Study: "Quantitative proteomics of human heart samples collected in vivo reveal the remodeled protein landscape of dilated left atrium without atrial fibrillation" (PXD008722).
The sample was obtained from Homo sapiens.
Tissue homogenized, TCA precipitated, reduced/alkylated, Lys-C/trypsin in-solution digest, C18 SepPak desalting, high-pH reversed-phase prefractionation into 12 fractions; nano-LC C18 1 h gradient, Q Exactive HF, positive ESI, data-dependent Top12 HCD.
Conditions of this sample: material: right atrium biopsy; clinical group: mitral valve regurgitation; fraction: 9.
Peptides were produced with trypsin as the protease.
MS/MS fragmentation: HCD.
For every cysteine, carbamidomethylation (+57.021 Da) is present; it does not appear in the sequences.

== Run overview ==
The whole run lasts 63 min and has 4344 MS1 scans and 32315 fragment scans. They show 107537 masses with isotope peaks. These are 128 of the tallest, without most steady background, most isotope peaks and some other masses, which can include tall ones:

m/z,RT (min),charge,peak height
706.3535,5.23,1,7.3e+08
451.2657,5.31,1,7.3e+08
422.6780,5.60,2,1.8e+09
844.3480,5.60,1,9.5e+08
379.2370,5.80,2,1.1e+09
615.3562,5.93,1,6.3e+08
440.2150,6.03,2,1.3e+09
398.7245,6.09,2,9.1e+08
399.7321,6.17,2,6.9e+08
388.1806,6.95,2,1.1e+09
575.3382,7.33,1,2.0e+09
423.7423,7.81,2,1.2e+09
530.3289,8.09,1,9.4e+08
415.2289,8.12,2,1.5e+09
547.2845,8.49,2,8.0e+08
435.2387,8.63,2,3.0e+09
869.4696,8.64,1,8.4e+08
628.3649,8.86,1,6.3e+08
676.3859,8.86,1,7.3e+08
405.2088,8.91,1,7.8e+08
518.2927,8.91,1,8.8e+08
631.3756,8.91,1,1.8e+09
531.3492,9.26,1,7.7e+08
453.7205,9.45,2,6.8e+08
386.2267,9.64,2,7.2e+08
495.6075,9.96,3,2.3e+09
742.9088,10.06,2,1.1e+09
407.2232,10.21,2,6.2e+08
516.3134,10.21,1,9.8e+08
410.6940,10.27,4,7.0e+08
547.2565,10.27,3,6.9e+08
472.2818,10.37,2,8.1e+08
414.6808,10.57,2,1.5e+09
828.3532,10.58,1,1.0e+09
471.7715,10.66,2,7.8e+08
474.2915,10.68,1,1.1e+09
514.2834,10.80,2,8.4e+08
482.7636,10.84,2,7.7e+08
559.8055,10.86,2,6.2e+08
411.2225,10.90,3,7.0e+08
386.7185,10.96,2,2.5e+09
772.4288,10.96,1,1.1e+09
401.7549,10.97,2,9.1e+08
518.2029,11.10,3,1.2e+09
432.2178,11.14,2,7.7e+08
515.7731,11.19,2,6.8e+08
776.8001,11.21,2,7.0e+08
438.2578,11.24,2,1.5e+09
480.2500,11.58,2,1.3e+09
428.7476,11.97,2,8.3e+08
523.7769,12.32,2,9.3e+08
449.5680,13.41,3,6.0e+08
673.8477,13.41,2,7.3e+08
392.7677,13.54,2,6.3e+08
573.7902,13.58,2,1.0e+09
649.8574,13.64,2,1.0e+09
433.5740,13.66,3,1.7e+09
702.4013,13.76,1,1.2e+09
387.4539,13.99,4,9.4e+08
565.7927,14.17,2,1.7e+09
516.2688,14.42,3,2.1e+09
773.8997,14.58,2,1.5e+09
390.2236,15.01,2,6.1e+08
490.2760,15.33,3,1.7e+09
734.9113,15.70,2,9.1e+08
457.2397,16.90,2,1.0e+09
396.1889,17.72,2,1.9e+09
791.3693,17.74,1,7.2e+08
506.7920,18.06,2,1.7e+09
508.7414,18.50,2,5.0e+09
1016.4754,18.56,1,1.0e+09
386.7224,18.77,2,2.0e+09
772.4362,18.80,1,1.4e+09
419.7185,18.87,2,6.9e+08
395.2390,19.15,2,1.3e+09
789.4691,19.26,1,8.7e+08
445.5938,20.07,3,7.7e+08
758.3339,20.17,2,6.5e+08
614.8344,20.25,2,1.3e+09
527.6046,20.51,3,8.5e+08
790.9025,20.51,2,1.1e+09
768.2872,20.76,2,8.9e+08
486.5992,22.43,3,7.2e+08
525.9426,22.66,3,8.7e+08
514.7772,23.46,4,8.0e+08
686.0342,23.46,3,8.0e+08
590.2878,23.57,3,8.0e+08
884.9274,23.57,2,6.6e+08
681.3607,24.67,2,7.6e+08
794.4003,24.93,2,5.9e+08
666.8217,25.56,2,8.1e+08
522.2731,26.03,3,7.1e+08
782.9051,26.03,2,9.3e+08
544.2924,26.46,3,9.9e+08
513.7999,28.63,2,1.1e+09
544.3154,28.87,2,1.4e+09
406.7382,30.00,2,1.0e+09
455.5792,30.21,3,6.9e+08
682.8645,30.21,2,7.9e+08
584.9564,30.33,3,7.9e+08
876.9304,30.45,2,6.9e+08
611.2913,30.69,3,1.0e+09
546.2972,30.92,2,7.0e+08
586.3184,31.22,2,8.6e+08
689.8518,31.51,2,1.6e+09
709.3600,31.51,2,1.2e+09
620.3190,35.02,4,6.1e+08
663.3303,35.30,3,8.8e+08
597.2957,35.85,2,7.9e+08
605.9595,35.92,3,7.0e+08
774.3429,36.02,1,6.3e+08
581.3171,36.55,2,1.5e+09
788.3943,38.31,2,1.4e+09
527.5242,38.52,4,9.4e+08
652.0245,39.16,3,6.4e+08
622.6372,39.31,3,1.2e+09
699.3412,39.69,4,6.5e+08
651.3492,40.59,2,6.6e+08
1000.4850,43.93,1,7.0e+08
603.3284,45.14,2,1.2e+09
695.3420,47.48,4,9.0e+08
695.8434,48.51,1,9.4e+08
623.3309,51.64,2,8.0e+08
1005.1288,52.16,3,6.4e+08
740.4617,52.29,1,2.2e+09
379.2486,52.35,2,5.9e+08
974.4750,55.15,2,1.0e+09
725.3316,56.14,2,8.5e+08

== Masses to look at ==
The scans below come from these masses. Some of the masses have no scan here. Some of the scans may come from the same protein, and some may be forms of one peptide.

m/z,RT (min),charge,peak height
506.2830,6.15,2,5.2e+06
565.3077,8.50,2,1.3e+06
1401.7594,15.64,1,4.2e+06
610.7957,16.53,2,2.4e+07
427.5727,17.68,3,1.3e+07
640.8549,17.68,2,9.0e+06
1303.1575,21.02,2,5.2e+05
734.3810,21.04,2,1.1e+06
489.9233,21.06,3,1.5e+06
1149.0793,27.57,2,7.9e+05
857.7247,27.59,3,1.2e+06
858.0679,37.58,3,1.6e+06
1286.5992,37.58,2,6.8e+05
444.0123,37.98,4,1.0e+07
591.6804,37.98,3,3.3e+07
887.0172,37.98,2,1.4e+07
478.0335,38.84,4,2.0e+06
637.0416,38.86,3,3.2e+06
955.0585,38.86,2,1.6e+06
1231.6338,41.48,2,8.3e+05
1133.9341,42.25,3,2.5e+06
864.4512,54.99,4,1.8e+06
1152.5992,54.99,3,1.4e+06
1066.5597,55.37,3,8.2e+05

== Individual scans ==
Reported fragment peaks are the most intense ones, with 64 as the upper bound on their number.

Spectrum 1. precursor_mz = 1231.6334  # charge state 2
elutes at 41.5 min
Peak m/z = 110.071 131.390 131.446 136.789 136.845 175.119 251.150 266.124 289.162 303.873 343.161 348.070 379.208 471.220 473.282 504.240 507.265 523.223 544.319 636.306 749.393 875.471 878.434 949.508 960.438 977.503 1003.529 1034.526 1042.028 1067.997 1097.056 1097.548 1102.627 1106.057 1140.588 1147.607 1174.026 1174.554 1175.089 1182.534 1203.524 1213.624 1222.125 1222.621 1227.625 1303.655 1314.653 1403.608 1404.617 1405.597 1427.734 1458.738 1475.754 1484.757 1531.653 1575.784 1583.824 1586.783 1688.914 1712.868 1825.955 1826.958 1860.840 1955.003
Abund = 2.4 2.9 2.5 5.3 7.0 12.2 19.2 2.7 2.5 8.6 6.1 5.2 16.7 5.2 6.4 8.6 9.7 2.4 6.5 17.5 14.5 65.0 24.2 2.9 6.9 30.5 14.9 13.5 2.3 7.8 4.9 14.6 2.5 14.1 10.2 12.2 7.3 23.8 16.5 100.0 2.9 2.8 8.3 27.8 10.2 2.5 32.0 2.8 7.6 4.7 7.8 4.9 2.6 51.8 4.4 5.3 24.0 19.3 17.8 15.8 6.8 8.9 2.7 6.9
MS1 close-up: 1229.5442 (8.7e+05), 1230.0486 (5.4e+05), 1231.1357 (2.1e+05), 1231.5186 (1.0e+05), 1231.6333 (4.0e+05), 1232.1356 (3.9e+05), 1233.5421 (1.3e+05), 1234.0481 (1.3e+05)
Match: IHQQELEVGISSHQPSFAALNR as its M+1 isotope, probability 99%
Source protein: Utrophin (UTRN, P46939)
Fragment assignments: imm(H) at 110.071; y1 at 175.119; b2 at 251.150; internal HQ at 266.124; y2 at 289.162; b3 at 379.208; y4 at 473.282; b4 at 507.265; internal HQQE at 523.223; y5 at 544.319; b5 at 636.306; b6 at 749.393; y8 at 875.471; b7 at 878.434; a8 at 949.508; b8 at 977.503; y9 at 1003.529; b9 at 1034.526; y19^2+ at 1042.028; y20-H2O^2+ at 1097.056; y20-NH3^2+ at 1097.548; y20^2+ at 1106.057; y10 at 1140.588; b10 at 1147.607; parent-H2O^2+ at 1222.125; parent-NH3^2+ at 1222.621; y11 at 1227.625; b12-H2O at 1303.655; y12 at 1314.653; y13 at 1427.734; b13 at 1458.738; y14 at 1484.757; y15 at 1583.824; b14 at 1586.783; y16 at 1712.868; y17 at 1825.955; y17 isotope at 1826.958; y18 at 1955.003

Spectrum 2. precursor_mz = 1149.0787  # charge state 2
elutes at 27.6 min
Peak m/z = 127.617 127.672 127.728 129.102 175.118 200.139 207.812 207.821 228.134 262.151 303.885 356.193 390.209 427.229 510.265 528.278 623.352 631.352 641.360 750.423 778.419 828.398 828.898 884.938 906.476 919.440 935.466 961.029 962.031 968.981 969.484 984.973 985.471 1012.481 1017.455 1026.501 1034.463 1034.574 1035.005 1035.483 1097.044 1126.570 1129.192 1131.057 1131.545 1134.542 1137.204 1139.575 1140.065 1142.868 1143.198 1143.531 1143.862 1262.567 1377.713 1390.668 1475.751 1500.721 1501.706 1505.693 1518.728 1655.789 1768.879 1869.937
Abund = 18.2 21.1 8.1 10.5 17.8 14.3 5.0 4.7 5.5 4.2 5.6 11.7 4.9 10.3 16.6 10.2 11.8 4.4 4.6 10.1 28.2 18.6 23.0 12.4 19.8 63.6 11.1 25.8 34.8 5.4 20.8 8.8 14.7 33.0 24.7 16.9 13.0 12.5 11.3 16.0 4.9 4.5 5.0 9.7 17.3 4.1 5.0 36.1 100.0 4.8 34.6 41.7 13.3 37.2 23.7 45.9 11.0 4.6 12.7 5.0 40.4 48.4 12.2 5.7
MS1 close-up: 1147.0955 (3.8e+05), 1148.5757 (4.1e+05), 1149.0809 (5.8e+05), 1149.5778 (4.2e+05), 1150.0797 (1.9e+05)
Match: NIQATLHQKDLDCQQLQSR as its M+1 isotope, probability 99%
Source protein: Early endosome antigen 1 (EEA1, Q15075)
Fragment assignments: y1 at 175.118; a2 at 200.139; b2 at 228.134; y2 at 262.151; b3 at 356.193; y3 at 390.209; b4 at 427.229; b5-H2O at 510.265; b5 at 528.278; b6-H2O at 623.352; y5 at 631.352; b6 at 641.360; a7 at 750.423; b7 at 778.419; y13^2+ at 828.398; y13^2+ isotope at 828.898; y14^2+ at 884.938; b8 at 906.476; y7 at 919.440; y15^2+ at 935.466; y17-NH3^2+ at 1026.501; y8 at 1034.463; b9 at 1034.574; y17^2+ at 1035.005; parent-H2O^2+ at 1139.575; parent-NH3^2+ at 1140.065; y10 at 1262.567; b12 at 1377.713; y11 at 1390.668; y12-H2O at 1500.721; y12-NH3 at 1501.706; y12 at 1518.728; y13 at 1655.789; y14 at 1768.879; y15 at 1869.937

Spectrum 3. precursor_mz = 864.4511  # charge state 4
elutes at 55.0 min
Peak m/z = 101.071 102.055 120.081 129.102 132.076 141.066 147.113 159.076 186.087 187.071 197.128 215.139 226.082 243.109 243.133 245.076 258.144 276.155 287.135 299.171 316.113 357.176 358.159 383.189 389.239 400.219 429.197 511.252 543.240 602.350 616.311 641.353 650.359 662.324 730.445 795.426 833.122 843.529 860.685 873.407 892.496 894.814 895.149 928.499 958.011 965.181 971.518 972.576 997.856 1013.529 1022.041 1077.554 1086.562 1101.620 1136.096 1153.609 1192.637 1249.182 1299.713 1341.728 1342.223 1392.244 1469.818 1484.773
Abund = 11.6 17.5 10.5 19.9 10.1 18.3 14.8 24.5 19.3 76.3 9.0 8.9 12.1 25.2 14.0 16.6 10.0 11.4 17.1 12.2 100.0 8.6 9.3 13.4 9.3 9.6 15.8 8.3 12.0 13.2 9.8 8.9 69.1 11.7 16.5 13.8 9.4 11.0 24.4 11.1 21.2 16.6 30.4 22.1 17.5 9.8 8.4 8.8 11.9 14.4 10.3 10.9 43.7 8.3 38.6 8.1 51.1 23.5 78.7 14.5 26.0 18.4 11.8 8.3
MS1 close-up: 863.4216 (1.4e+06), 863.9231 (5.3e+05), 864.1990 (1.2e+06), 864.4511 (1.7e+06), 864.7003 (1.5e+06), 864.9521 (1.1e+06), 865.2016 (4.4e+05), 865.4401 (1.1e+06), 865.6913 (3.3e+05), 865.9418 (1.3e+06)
Match: ADELNQTGQILVEQMGKEGLPTEEIKNVLEK as its M+1 isotope, probability 99%
Source protein: Utrophin (UTRN, P46939)
Fragment assignments: imm(Q) at 101.071; imm(E) at 102.055; y1-H2O at 129.102; y1 at 147.113; a2 at 159.076; internal GQ at 186.087; b2 at 187.071; internal EL-CO at 215.139; internal NQ at 243.109; internal EL at 243.133; internal DE at 245.076; y2-H2O at 258.144; y2 at 276.155; internal QTG at 287.135; internal GQI at 299.171; b3 at 316.113; internal ELN at 357.176; internal DEL at 358.159; y3 at 389.239; internal TGQI at 400.219; b4 at 429.197; b5 at 543.240; y5 at 602.350; y11-H2O^2+ at 641.353; y11^2+ at 650.359; y6 at 730.445; y21^3+ at 795.426; y22^3+ at 833.122; y7 at 843.529; y16^2+ at 892.496; y24^3+ at 894.814; y24^3+ isotope at 895.149; y25^3+ at 928.499; y17^2+ at 958.011; y8 at 972.576; y18-NH3^2+ at 1013.529; y18^2+ at 1022.041; y19-H2O^2+ at 1077.554; y19^2+ at 1086.562; y9 at 1101.620; y20^2+ at 1136.096; y21^2+ at 1192.637; y22^2+ at 1249.182; y11 at 1299.713; y24^2+ at 1341.728; y24^2+ isotope at 1342.223; y25^2+ at 1392.244; y13 at 1469.818

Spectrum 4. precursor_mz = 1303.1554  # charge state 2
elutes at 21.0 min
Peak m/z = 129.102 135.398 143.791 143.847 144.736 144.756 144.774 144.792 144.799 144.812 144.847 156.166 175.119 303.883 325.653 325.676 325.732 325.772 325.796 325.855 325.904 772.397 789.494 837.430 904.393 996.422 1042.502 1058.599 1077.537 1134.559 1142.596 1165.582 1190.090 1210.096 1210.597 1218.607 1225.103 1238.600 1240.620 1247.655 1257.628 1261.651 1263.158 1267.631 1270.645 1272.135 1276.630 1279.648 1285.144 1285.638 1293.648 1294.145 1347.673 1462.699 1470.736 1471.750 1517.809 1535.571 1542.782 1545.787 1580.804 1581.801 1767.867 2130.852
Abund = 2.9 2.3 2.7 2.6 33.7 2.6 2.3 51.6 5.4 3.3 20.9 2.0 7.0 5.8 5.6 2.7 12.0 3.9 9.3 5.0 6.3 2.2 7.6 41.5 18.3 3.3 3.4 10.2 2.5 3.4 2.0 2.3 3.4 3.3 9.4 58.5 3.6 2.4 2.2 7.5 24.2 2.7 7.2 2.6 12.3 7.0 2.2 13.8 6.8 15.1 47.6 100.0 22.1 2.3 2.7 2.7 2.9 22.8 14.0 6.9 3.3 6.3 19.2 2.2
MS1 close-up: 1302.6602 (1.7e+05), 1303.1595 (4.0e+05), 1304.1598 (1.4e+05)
Match: APGPQAGPGPGVRDAAAPAEPQAQHTR as its M+1 isotope, probability 90%
Source protein: Wolframin (WFS1, O76024)
Fragment assignments: y1 at 175.119; y7 at 837.430; y22^2+ at 1077.537; y10 at 1134.559; b13 at 1142.596; y24^2+ at 1190.090; y25-NH3^2+ at 1210.096; y25-NH3^2+ isotope at 1210.597; y25^2+ at 1218.607; b14 at 1257.628; y12 at 1276.630; parent-H2O^2+ at 1293.648; parent-NH3^2+ at 1294.145; y13 at 1347.673; y14 at 1462.699; b17 at 1470.736; b17 isotope at 1471.750; b20 at 1767.867

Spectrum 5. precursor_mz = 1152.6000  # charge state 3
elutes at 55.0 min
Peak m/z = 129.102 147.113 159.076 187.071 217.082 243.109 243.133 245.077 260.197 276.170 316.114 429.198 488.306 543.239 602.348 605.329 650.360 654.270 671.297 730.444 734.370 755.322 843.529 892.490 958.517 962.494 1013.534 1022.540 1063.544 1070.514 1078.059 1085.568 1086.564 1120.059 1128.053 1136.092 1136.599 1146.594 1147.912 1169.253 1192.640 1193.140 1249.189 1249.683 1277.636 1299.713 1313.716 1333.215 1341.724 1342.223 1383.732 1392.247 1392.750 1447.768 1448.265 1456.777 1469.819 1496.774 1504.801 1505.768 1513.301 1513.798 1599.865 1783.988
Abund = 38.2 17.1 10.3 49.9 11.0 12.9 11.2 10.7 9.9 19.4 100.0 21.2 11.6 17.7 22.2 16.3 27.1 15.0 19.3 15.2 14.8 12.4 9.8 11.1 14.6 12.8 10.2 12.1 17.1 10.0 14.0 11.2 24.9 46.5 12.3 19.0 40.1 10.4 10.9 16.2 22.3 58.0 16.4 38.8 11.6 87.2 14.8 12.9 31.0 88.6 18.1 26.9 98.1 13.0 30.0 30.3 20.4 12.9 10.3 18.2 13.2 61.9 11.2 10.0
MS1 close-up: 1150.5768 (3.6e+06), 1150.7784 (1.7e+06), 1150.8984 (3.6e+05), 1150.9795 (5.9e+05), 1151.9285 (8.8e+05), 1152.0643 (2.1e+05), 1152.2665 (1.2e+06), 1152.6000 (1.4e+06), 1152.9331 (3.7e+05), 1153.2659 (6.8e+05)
Match: ADELNQTGQILVEQMGKEGLPTEEIKNVLEK as its M+2 isotope, probability 98%
Source protein: Utrophin (UTRN, P46939)
Fragment assignments: y1-H2O at 129.102; y1 at 147.113; a2 at 159.076; b2 at 187.071; internal DE-CO at 217.082; internal NQ at 243.109; internal EL at 243.133; internal DE at 245.077; b3 at 316.114; b4 at 429.198; y4 at 488.306; b5 at 543.239; y5 at 602.348; y11^2+ at 650.360; b6-NH3 at 654.270; b6 at 671.297; y6 at 730.444; b7-NH3 at 755.322; y7 at 843.529; y16^2+ at 892.490; y18-NH3^2+ at 1013.534; b10 at 1070.514; y19^2+ at 1086.564; y20^2+ at 1136.092; y20^2+ isotope at 1136.599; y21^2+ at 1192.640; y21^2+ isotope at 1193.140; y22^2+ at 1249.189; y22^2+ isotope at 1249.683; y11 at 1299.713; y24-NH3^2+ at 1333.215; y24^2+ at 1341.724; y24^2+ isotope at 1342.223; y25-NH3^2+ at 1383.732; y25^2+ at 1392.247; y25^2+ isotope at 1392.750; y26-NH3^2+ at 1447.768; y26-NH3^2+ isotope at 1448.265; y13 at 1469.819; y27^2+ at 1513.301; y27^2+ isotope at 1513.798; y16 at 1783.988

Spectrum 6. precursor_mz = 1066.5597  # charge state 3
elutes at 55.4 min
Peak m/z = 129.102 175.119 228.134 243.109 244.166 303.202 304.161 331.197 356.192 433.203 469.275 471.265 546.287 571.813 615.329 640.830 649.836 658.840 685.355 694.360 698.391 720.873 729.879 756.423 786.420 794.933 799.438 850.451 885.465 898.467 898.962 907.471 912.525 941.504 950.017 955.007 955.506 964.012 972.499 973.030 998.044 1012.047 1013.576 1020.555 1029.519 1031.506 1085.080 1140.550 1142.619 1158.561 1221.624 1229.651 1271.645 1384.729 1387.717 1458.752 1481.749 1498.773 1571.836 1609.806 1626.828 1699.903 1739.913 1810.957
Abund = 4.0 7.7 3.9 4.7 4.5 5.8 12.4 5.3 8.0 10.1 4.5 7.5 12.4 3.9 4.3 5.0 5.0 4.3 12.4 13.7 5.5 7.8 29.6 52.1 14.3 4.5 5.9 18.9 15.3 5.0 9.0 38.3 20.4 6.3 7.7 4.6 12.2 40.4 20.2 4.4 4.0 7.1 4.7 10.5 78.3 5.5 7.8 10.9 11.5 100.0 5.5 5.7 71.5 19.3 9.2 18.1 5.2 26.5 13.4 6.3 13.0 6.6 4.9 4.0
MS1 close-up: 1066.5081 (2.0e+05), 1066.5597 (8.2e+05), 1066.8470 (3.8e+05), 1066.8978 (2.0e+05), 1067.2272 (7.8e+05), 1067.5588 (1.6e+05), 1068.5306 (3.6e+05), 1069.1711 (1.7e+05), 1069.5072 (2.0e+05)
Match: RKADLNTITESSAALQNLIEGSEPILEER, probability 98%
Source protein: Utrophin (UTRN, P46939)
Fragment assignments: y1 at 175.119; internal LN at 228.134; internal QN at 243.109; y2 at 304.161; internal LQN at 356.192; y3 at 433.203; internal LQNL at 469.275; b4 at 471.265; y4 at 546.287; b10^2+ at 571.813; b11^2+ at 615.329; b12-H2O^2+ at 649.836; b12^2+ at 658.840; b13-H2O^2+ at 685.355; b13^2+ at 694.360; b6 at 698.391; b14-H2O^2+ at 720.873; b14^2+ at 729.879; y6 at 756.423; b15^2+ at 786.420; b7 at 799.438; b16^2+ at 850.451; y7 at 885.465; b17-H2O^2+ at 898.467; b17-NH3^2+ at 898.962; b17^2+ at 907.471; b8 at 912.525; y17^2+ at 941.504; b18-H2O^2+ at 955.007; b18-NH3^2+ at 955.506; b18^2+ at 964.012; y8 at 972.499; b19-NH3^2+ at 1012.047; b9 at 1013.576; b19^2+ at 1020.555; y9 at 1029.519; b20^2+ at 1085.080; y10-H2O at 1140.550; b10 at 1142.619; y10 at 1158.561; b23^2+ at 1221.624; b11 at 1229.651; y11 at 1271.645; y12 at 1384.729; b13 at 1387.717; b14 at 1458.752; y13-NH3 at 1481.749; y13 at 1498.773; b15 at 1571.836; y14-NH3 at 1609.806; y14 at 1626.828; b16 at 1699.903; y15 at 1739.913; y16 at 1810.957

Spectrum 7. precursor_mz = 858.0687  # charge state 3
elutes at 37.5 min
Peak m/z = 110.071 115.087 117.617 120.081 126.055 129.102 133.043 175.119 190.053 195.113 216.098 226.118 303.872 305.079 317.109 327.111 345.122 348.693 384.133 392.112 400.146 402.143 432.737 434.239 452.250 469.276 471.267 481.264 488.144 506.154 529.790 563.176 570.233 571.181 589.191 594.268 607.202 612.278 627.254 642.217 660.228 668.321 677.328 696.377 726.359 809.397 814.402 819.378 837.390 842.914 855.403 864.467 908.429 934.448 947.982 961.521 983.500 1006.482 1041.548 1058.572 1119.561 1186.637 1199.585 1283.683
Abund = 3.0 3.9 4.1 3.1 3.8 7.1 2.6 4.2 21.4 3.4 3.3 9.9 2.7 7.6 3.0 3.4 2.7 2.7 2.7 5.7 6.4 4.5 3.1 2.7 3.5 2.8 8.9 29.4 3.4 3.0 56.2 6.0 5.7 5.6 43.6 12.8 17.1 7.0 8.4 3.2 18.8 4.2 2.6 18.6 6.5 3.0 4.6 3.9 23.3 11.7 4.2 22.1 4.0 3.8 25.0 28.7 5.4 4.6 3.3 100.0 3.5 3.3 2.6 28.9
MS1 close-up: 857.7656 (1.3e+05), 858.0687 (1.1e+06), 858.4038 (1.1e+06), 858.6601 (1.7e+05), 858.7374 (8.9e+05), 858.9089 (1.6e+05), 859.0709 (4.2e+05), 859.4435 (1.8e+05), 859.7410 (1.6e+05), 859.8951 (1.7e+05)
Match: [Acetyl]-M[Oxidation]DSNTAPLGPSCPQPPPAPQPQAR, probability 99%
Source protein: Wolframin (WFS1, O76024)
Fragment assignments: imm(C(cam)) at 133.043; y1 at 175.119; b1 at 190.053; internal PP at 195.113; internal NT at 216.098; internal PQ at 226.118; b2 at 305.079; internal DSN at 317.109; internal PSC-H2O at 327.111; internal PSC at 345.122; y6^2+ at 348.693; b3 at 392.112; internal GPSC at 402.143; y8^2+ at 432.737; internal PLGPS at 452.250; y4 at 471.267; y9^2+ at 481.264; b4-H2O at 488.144; b4 at 506.154; y10^2+ at 529.790; internal PSCPQ at 570.233; b5-H2O at 589.191; b5 at 607.202; internal PLGPSC at 612.278; b6-H2O at 660.228; y6 at 696.377; y15^2+ at 814.402; y16^2+ at 842.914; y8 at 864.467; y18^2+ at 947.982; y9 at 961.521; y19^2+ at 983.500; y10-NH3 at 1041.548; y10 at 1058.572; y11 at 1186.637; y12 at 1283.683

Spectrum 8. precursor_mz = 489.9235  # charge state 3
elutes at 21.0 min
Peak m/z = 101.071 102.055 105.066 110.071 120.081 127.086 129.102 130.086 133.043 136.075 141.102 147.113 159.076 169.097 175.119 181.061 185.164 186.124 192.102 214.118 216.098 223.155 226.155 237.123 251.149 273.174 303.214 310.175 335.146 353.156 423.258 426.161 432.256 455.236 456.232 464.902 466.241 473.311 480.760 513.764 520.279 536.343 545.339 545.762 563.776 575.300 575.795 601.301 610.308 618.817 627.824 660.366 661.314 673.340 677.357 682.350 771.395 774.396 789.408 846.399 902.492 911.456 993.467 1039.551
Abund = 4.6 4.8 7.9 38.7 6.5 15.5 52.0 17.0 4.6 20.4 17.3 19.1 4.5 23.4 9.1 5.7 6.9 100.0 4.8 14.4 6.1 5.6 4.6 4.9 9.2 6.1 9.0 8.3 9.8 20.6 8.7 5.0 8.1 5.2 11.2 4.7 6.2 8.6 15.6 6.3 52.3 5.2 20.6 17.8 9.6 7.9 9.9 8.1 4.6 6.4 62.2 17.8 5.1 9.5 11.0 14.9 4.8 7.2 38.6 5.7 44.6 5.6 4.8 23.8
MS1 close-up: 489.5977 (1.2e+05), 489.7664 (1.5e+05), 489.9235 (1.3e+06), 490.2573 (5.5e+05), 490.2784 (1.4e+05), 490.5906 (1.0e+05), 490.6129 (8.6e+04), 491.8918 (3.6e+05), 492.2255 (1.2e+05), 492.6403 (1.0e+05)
Match: NVSQHLEDLERK, probability 99%
Source protein: Utrophin (UTRN, P46939)
Fragment assignments: imm(Q) at 101.071; imm(E) at 102.055; imm(H) at 110.071; y1-H2O at 129.102; y1-NH3 at 130.086; y1 at 147.113; a2 at 186.124; b2 at 214.118; internal SQ at 216.098; internal HL-CO at 223.155; internal HL at 251.149; y4^2+ at 273.174; y2 at 303.214; internal SQH-H2O at 335.146; internal SQH at 353.156; y3 at 432.256; internal SQHL at 466.241; y8^2+ at 520.279; y4 at 545.339; y9-H2O^2+ at 575.300; y9-NH3^2+ at 575.795; y10-H2O^2+ at 618.817; y10^2+ at 627.824; y5 at 660.366; y11^2+ at 677.357; y6-H2O at 771.395; y6 at 789.408; y7 at 902.492; y8 at 1039.551

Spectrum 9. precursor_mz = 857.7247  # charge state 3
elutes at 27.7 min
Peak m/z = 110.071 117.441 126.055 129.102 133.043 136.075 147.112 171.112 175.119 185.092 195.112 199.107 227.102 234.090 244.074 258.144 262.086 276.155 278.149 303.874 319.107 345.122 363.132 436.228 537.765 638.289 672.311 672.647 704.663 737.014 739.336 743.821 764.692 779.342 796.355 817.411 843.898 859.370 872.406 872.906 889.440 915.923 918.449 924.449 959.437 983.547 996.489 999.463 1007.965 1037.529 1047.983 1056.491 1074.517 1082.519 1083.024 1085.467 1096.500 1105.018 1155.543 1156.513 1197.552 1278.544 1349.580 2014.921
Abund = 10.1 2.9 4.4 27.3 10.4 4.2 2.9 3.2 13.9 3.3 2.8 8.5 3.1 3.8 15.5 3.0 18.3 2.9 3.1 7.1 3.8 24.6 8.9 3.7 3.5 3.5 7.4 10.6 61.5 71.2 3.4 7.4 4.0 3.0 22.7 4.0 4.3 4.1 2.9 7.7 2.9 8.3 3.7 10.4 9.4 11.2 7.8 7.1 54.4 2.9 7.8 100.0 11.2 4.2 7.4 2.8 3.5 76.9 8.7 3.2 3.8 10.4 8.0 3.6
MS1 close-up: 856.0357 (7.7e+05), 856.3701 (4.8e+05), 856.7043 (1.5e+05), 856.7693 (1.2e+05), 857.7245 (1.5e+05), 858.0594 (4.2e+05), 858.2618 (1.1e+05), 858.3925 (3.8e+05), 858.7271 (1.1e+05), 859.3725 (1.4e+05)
Match: CTTPPPSSGPTYQCLKGTGENYR, probability 99%
Source protein: Plasminogen (PLG, P00747)
Fragment assignments: a1 at 133.043; imm(Y) at 136.075; internal TP-CO at 171.112; y1 at 175.119; internal PS at 185.092; internal PP at 195.112; internal TP at 199.107; a2 at 234.090; b2-H2O at 244.074; b2 at 262.086; b3-H2O at 345.122; b3 at 363.132; y5 at 638.289; y20^3+ at 737.014; y6 at 739.336; y7 at 796.355; y14^2+ at 843.898; y15^2+ at 872.406; y16^2+ at 915.923; y8 at 924.449; y17^2+ at 959.437; y18^2+ at 1007.965; y9 at 1037.529; y19-NH3^2+ at 1047.983; y19^2+ at 1056.491; y20-NH3^2+ at 1096.500; y20^2+ at 1105.018; y21^2+ at 1155.543; y18 at 2014.921

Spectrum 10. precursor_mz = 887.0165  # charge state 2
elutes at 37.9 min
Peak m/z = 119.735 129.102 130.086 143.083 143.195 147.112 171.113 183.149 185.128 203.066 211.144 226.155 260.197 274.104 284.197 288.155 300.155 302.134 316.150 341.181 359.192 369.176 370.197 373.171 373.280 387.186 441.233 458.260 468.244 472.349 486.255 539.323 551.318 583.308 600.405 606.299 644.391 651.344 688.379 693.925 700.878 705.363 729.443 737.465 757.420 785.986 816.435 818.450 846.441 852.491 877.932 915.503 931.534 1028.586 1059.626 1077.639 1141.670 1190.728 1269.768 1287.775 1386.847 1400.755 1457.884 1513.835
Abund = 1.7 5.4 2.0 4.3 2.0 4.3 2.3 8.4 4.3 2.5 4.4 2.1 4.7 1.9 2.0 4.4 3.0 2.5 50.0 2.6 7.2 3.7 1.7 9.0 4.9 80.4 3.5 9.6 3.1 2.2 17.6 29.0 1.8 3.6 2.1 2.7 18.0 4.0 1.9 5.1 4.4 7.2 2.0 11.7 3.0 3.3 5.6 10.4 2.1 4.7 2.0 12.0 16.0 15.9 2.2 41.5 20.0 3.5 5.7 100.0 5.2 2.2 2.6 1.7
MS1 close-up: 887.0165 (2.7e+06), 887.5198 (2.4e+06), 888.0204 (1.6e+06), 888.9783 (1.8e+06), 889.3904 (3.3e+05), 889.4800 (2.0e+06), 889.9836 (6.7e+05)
Match: SDIAVPIPKDHQVLIK, probability 99%
Source protein: Quinone oxidoreductase (CRYZ, Q08257)
Fragment assignments: y1-H2O at 129.102; y1-NH3 at 130.086; y1 at 147.112; internal AV at 171.113; internal PI-CO at 183.149; internal IA at 185.128; b2 at 203.066; internal PI at 211.144; internal PK at 226.155; y2 at 260.197; internal IAV at 284.197; a3 at 288.155; internal DIA at 300.155; b3 at 316.150; internal PKD at 341.181; a4 at 359.192; b4-H2O at 369.176; y3 at 373.280; b4 at 387.186; a5 at 458.260; b5-H2O at 468.244; y4 at 472.349; b5 at 486.255; y9^2+ at 539.323; internal PIPKD at 551.318; b6 at 583.308; y5 at 600.405; internal PKDHQ at 606.299; y11^2+ at 644.391; b12^2+ at 651.344; internal PIPKDH at 688.379; y12^2+ at 693.925; b13^2+ at 700.878; internal PKDHQV at 705.363; y13^2+ at 729.443; y6 at 737.465; b14^2+ at 757.420; y14^2+ at 785.986; y7 at 852.491; y9-H2O at 1059.626; y9 at 1077.639; y10 at 1190.728; y11-H2O at 1269.768; y11 at 1287.775; y12 at 1386.847; b13 at 1400.755; y13 at 1457.884; b14 at 1513.835

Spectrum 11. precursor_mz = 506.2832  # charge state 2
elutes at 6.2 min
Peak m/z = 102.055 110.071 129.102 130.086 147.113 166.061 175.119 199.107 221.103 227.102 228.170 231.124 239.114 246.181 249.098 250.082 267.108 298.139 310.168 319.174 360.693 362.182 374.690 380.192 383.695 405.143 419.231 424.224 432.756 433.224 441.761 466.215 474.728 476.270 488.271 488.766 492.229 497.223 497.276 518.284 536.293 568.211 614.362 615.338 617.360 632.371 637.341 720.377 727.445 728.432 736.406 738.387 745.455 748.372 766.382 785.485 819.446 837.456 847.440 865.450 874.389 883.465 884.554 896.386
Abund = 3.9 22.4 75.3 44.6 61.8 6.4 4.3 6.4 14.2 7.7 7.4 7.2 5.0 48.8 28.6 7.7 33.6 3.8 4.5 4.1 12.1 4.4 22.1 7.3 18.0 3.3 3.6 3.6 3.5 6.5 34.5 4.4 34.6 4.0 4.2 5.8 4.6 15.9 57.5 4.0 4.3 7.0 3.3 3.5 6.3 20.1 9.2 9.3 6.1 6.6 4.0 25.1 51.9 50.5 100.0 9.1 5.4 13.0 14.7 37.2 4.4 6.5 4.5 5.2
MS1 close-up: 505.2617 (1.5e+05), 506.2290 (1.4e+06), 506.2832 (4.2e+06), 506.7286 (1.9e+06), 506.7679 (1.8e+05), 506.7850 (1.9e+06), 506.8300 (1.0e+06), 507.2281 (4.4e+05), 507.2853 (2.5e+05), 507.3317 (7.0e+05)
Match: EHIRTEVK, probability 99%
Source protein: Peroxiredoxin-like 2A (PRXL2A, Q9BRX8)
Fragment assignments: a1 at 102.055; imm(H) at 110.071; y1-H2O at 129.102; y1-NH3 at 130.086; y1 at 147.113; y2-H2O at 228.170; a2 at 239.114; y2 at 246.181; b2-H2O at 249.098; b2 at 267.108; b5-H2O^2+ at 310.168; b5^2+ at 319.174; b3-H2O at 362.182; b6-H2O^2+ at 374.690; b3 at 380.192; b6^2+ at 383.695; b7-H2O^2+ at 424.224; y7-H2O^2+ at 432.756; b7^2+ at 433.224; y7^2+ at 441.761; y4 at 476.270; parent-H2O^2+ at 497.276; b4-H2O at 518.284; b4 at 536.293; y5-H2O at 614.362; y5 at 632.371; b5 at 637.341; y6-H2O at 727.445; y6-NH3 at 728.432; a6 at 738.387; y6 at 745.455; b6-H2O at 748.372; b6 at 766.382; a7 at 837.456; b7-H2O at 847.440; b7 at 865.450

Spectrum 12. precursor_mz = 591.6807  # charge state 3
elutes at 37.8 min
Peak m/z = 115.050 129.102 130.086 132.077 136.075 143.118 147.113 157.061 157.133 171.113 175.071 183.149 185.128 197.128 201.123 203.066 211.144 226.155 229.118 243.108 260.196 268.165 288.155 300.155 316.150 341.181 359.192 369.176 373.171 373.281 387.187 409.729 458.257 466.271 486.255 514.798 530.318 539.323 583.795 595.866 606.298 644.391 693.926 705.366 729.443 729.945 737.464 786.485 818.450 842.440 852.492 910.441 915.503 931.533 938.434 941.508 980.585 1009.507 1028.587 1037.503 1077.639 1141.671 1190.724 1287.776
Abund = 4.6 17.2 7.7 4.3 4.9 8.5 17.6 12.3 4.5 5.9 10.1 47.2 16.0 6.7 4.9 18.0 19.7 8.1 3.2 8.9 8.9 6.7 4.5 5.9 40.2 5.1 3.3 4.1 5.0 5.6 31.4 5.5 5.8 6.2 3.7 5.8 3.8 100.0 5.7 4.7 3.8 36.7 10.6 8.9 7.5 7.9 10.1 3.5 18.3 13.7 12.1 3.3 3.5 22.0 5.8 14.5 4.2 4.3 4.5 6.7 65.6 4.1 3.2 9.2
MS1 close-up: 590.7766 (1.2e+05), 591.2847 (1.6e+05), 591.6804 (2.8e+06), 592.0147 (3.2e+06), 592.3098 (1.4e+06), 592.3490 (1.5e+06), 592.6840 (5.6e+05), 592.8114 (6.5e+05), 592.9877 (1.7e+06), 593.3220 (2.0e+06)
Same neutral mass as scan 10, in a different charge state and at about the same time. Recurring here: that scan's y7, y9, y9^2+, y10, y11, y11^2+, y12^2+ and y13^2+.
Match: SDIAVPIPKDHQVLIK, probability 99%
Source protein: Quinone oxidoreductase (CRYZ, Q08257)
Fragment assignments: y1-H2O at 129.102; y1-NH3 at 130.086; internal AV-CO at 143.118; y1 at 147.113; internal IA-CO at 157.133; internal AV at 171.113; a2 at 175.071; internal PI-CO at 183.149; internal IA at 185.128; internal VP at 197.128; internal DI-CO at 201.123; b2 at 203.066; internal PI at 211.144; internal PK at 226.155; internal DI at 229.118; y2 at 260.196; internal AVP at 268.165; a3 at 288.155; internal DIA at 300.155; b3 at 316.150; internal PKD at 341.181; a4 at 359.192; b4-H2O at 369.176; y3 at 373.281; b4 at 387.187; a5 at 458.257; b5 at 486.255; y9-H2O^2+ at 530.318; y9^2+ at 539.323; y10^2+ at 595.866; internal PKDHQ at 606.298; y11^2+ at 644.391; y12^2+ at 693.926; internal PKDHQV at 705.366; y13^2+ at 729.443; y13^2+ isotope at 729.945; y6 at 737.464; y7 at 852.492; y8 at 980.585; y9 at 1077.639; y10 at 1190.724; y11 at 1287.776

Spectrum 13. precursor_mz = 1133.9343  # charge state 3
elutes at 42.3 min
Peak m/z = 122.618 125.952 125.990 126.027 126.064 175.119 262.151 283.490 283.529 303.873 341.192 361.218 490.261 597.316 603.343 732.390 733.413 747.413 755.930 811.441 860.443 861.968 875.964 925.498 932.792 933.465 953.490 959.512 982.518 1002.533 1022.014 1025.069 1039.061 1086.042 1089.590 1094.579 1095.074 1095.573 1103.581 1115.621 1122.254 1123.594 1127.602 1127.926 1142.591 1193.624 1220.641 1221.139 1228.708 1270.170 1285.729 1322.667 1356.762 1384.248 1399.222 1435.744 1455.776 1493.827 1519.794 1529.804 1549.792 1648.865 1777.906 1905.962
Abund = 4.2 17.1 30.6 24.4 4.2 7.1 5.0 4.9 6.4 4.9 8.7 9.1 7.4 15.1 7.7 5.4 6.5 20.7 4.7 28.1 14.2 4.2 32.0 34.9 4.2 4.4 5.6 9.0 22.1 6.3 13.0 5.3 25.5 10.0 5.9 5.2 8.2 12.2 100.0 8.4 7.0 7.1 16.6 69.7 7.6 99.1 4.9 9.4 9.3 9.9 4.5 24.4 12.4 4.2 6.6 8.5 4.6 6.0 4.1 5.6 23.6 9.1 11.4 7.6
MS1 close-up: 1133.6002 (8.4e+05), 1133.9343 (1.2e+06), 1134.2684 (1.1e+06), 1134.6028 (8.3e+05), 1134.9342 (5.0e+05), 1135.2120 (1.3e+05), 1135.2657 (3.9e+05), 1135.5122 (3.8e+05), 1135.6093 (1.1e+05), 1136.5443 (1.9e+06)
Match: SPRPSSYKVILGAHQEVNLEPHVQEIEVSR as its M+1 isotope, probability 99%
Source protein: Plasminogen (PLG, P00747)
Fragment assignments: y1 at 175.119; y2 at 262.151; b3 at 341.192; y3 at 361.218; y4 at 490.261; y10^2+ at 597.316; y5 at 603.343; y6 at 732.390; b14^2+ at 747.413; b15^2+ at 811.441; y7 at 860.443; b16^2+ at 875.964; b17^2+ at 925.498; y16^2+ at 953.490; y8 at 959.512; b18^2+ at 982.518; b9 at 1002.533; y17^2+ at 1022.014; b19^2+ at 1039.061; y19^2+ at 1086.042; b20-H2O^2+ at 1094.579; b20-NH3^2+ at 1095.074; b20-NH3^2+ isotope at 1095.573; b20^2+ at 1103.581; b10 at 1115.621; parent-H2O^3+ at 1127.602; parent-NH3^3+ at 1127.926; y20^2+ at 1142.591; y10 at 1193.624; b22^2+ at 1220.641; b22^2+ isotope at 1221.139; b11 at 1228.708; b23^2+ at 1270.170; b12 at 1285.729; y11 at 1322.667; b13 at 1356.762; y12 at 1435.744; b14 at 1493.827; b27^2+ at 1519.794; y27^2+ at 1529.804; y13 at 1549.792; y14 at 1648.865; y15 at 1777.906; y16 at 1905.962

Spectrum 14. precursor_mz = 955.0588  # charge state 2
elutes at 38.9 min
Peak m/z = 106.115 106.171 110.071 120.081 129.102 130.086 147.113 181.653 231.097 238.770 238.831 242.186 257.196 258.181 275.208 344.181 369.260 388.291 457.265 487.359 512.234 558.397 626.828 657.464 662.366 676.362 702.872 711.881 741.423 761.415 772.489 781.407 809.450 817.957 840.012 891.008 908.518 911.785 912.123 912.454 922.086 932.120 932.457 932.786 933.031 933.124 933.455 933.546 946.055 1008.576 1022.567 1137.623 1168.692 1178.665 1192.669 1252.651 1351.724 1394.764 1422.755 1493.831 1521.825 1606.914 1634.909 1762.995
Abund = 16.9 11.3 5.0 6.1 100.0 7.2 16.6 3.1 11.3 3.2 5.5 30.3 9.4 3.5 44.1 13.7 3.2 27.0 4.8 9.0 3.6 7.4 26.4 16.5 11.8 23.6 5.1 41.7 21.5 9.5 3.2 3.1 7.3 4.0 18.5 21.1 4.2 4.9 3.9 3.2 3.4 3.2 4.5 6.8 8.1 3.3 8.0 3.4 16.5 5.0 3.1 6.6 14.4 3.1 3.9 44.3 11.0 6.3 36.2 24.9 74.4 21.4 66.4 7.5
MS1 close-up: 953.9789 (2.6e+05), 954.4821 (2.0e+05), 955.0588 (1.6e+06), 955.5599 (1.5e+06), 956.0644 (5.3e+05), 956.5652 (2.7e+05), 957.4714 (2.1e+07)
Match: TELLQRPGIEDVAVLKK, probability 99%
Source protein: Early endosome antigen 1 (EEA1, Q15075)
Fragment assignments: y1-H2O at 129.102; y1-NH3 at 130.086; y1 at 147.113; b2 at 231.097; internal LK at 242.186; y2-H2O at 257.196; y2-NH3 at 258.181; y2 at 275.208; b3 at 344.181; y3 at 388.291; b4 at 457.265; y4 at 487.359; internal PGIED at 512.234; y5 at 558.397; b11^2+ at 626.828; y6 at 657.464; b12^2+ at 676.362; b13-H2O^2+ at 702.872; b13^2+ at 711.881; b6 at 741.423; b14^2+ at 761.415; y7 at 772.489; b15-NH3^2+ at 809.450; b15^2+ at 817.957; y15^2+ at 840.012; parent-H2O^2+ at 946.055; b9 at 1008.576; b10 at 1137.623; y11 at 1168.692; b11 at 1252.651; b12 at 1351.724; a13 at 1394.764; b13 at 1422.755; a14 at 1493.831; b14 at 1521.825; a15 at 1606.914; b15 at 1634.909; b16 at 1762.995

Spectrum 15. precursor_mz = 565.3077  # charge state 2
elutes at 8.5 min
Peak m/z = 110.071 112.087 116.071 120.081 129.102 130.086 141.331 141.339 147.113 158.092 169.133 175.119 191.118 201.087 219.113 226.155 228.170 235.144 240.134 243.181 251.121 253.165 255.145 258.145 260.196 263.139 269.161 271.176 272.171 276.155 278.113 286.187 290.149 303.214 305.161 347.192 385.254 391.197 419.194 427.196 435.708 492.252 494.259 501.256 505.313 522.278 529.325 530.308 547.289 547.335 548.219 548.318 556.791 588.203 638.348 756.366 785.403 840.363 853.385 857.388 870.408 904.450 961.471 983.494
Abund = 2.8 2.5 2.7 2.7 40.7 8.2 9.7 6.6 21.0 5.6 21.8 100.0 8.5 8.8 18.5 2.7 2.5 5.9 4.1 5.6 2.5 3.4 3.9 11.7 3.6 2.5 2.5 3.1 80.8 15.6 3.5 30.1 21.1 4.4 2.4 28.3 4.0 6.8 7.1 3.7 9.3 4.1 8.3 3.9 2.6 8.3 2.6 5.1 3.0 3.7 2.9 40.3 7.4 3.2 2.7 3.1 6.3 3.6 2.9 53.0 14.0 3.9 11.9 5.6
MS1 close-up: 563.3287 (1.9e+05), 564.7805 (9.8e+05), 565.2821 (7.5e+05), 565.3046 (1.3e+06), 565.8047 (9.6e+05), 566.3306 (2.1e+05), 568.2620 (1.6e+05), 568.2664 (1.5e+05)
Match: none found

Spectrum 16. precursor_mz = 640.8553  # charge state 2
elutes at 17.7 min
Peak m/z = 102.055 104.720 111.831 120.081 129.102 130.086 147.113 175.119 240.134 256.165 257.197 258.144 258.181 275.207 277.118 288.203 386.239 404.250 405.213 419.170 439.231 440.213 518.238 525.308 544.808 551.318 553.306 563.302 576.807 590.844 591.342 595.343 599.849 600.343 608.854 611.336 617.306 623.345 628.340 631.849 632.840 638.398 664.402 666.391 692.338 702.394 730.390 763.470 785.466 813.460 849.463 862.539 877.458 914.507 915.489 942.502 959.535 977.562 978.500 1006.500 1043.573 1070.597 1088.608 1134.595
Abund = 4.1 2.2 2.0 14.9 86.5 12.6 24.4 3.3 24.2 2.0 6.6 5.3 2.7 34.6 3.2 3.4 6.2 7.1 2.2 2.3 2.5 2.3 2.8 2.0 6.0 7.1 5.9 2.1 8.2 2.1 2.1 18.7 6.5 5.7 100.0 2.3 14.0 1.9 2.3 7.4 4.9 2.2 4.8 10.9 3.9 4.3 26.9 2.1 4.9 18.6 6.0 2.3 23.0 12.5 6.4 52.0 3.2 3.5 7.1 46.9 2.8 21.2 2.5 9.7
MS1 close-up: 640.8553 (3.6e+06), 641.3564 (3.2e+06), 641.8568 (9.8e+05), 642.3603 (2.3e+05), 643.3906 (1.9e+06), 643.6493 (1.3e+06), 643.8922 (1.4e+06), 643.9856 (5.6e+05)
Match: M[Oxidation]RDVVLFEKK, probability 99%
Source protein: Plasminogen (PLG, P00747)
Fragment assignments: imm(E) at 102.055; imm(F) at 120.081; y1-H2O at 129.102; y1-NH3 at 130.086; y1 at 147.113; y2-H2O at 257.197; y2-NH3 at 258.181; y2 at 275.207; y3-H2O at 386.239; y3 at 404.250; internal FEK at 405.213; b3 at 419.170; b7^2+ at 439.231; b4 at 518.238; y4 at 551.318; b5-CH4SO at 553.306; parent-CH4SO^2+ at 608.854; b5 at 617.306; parent-H2O^2+ at 631.849; y5 at 664.402; b6-CH4SO at 666.391; a6 at 702.394; b6 at 730.390; y6 at 763.470; b7-CH4SO at 813.460; a7 at 849.463; y7 at 862.539; b7 at 877.458; b8-CH4SO at 942.502; y8 at 977.562; a8 at 978.500; b8 at 1006.500; b9-CH4SO at 1070.597; b9 at 1134.595

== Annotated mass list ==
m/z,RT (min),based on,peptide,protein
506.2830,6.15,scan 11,EHIRTEVK,PRXL2A
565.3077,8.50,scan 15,not assigned,-
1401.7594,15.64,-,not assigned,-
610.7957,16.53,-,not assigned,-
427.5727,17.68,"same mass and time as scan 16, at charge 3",M[Oxidation]RDVVLFEKK,PLG
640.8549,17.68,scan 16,M[Oxidation]RDVVLFEKK,PLG
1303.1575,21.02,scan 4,APGPQAGPGPGVRDAAAPAEPQAQHTR as its M+1 isotope,WFS1
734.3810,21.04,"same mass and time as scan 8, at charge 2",NVSQHLEDLERK,UTRN
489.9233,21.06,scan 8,NVSQHLEDLERK,UTRN
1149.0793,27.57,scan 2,NIQATLHQKDLDCQQLQSR as its M+1 isotope,EEA1
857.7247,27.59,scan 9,CTTPPPSSGPTYQCLKGTGENYR,PLG
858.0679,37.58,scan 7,[Acetyl]-M[Oxidation]DSNTAPLGPSCPQPPPAPQPQAR,WFS1
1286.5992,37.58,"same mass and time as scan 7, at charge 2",[Acetyl]-M[Oxidation]DSNTAPLGPSCPQPPPAPQPQAR,WFS1
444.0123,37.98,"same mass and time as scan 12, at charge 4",SDIAVPIPKDHQVLIK,CRYZ
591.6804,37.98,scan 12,SDIAVPIPKDHQVLIK,CRYZ
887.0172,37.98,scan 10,SDIAVPIPKDHQVLIK,CRYZ
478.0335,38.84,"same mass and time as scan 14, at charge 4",TELLQRPGIEDVAVLKK,EEA1
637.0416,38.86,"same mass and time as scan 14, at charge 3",TELLQRPGIEDVAVLKK,EEA1
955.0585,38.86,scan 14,TELLQRPGIEDVAVLKK,EEA1
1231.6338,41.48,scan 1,IHQQELEVGISSHQPSFAALNR as its M+1 isotope,UTRN
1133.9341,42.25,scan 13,SPRPSSYKVILGAHQEVNLEPHVQEIEVSR as its M+1 isotope,PLG
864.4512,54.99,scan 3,ADELNQTGQILVEQMGKEGLPTEEIKNVLEK as its M+1 isotope,UTRN
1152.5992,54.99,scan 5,ADELNQTGQILVEQMGKEGLPTEEIKNVLEK as its M+2 isotope,UTRN
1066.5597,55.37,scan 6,RKADLNTITESSAALQNLIEGSEPILEER,UTRN

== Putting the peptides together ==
- Scans 1, 3, 5, 6 and 8: 4 peptides of Utrophin (UTRN, P46939). These scans cover residues 745-775, 782-793, 1597-1625 and 2016-2037 of its 3433 residues.
- Scans 2 and 14: 2 peptides of Early endosome antigen 1 (EEA1, Q15075). These scans cover residues 212-228 and 334-352 of its 1411 residues.
- Scans 4 and 7: 2 peptides of Wolframin (WFS1, O76024). These scans cover residues 1-24 and 43-69 of its 890 residues.
- Scans 9, 13 and 16: 3 peptides of Plasminogen (PLG, P00747). These scans cover residues 88-97, 262-284 and 627-656 of its 810 residues.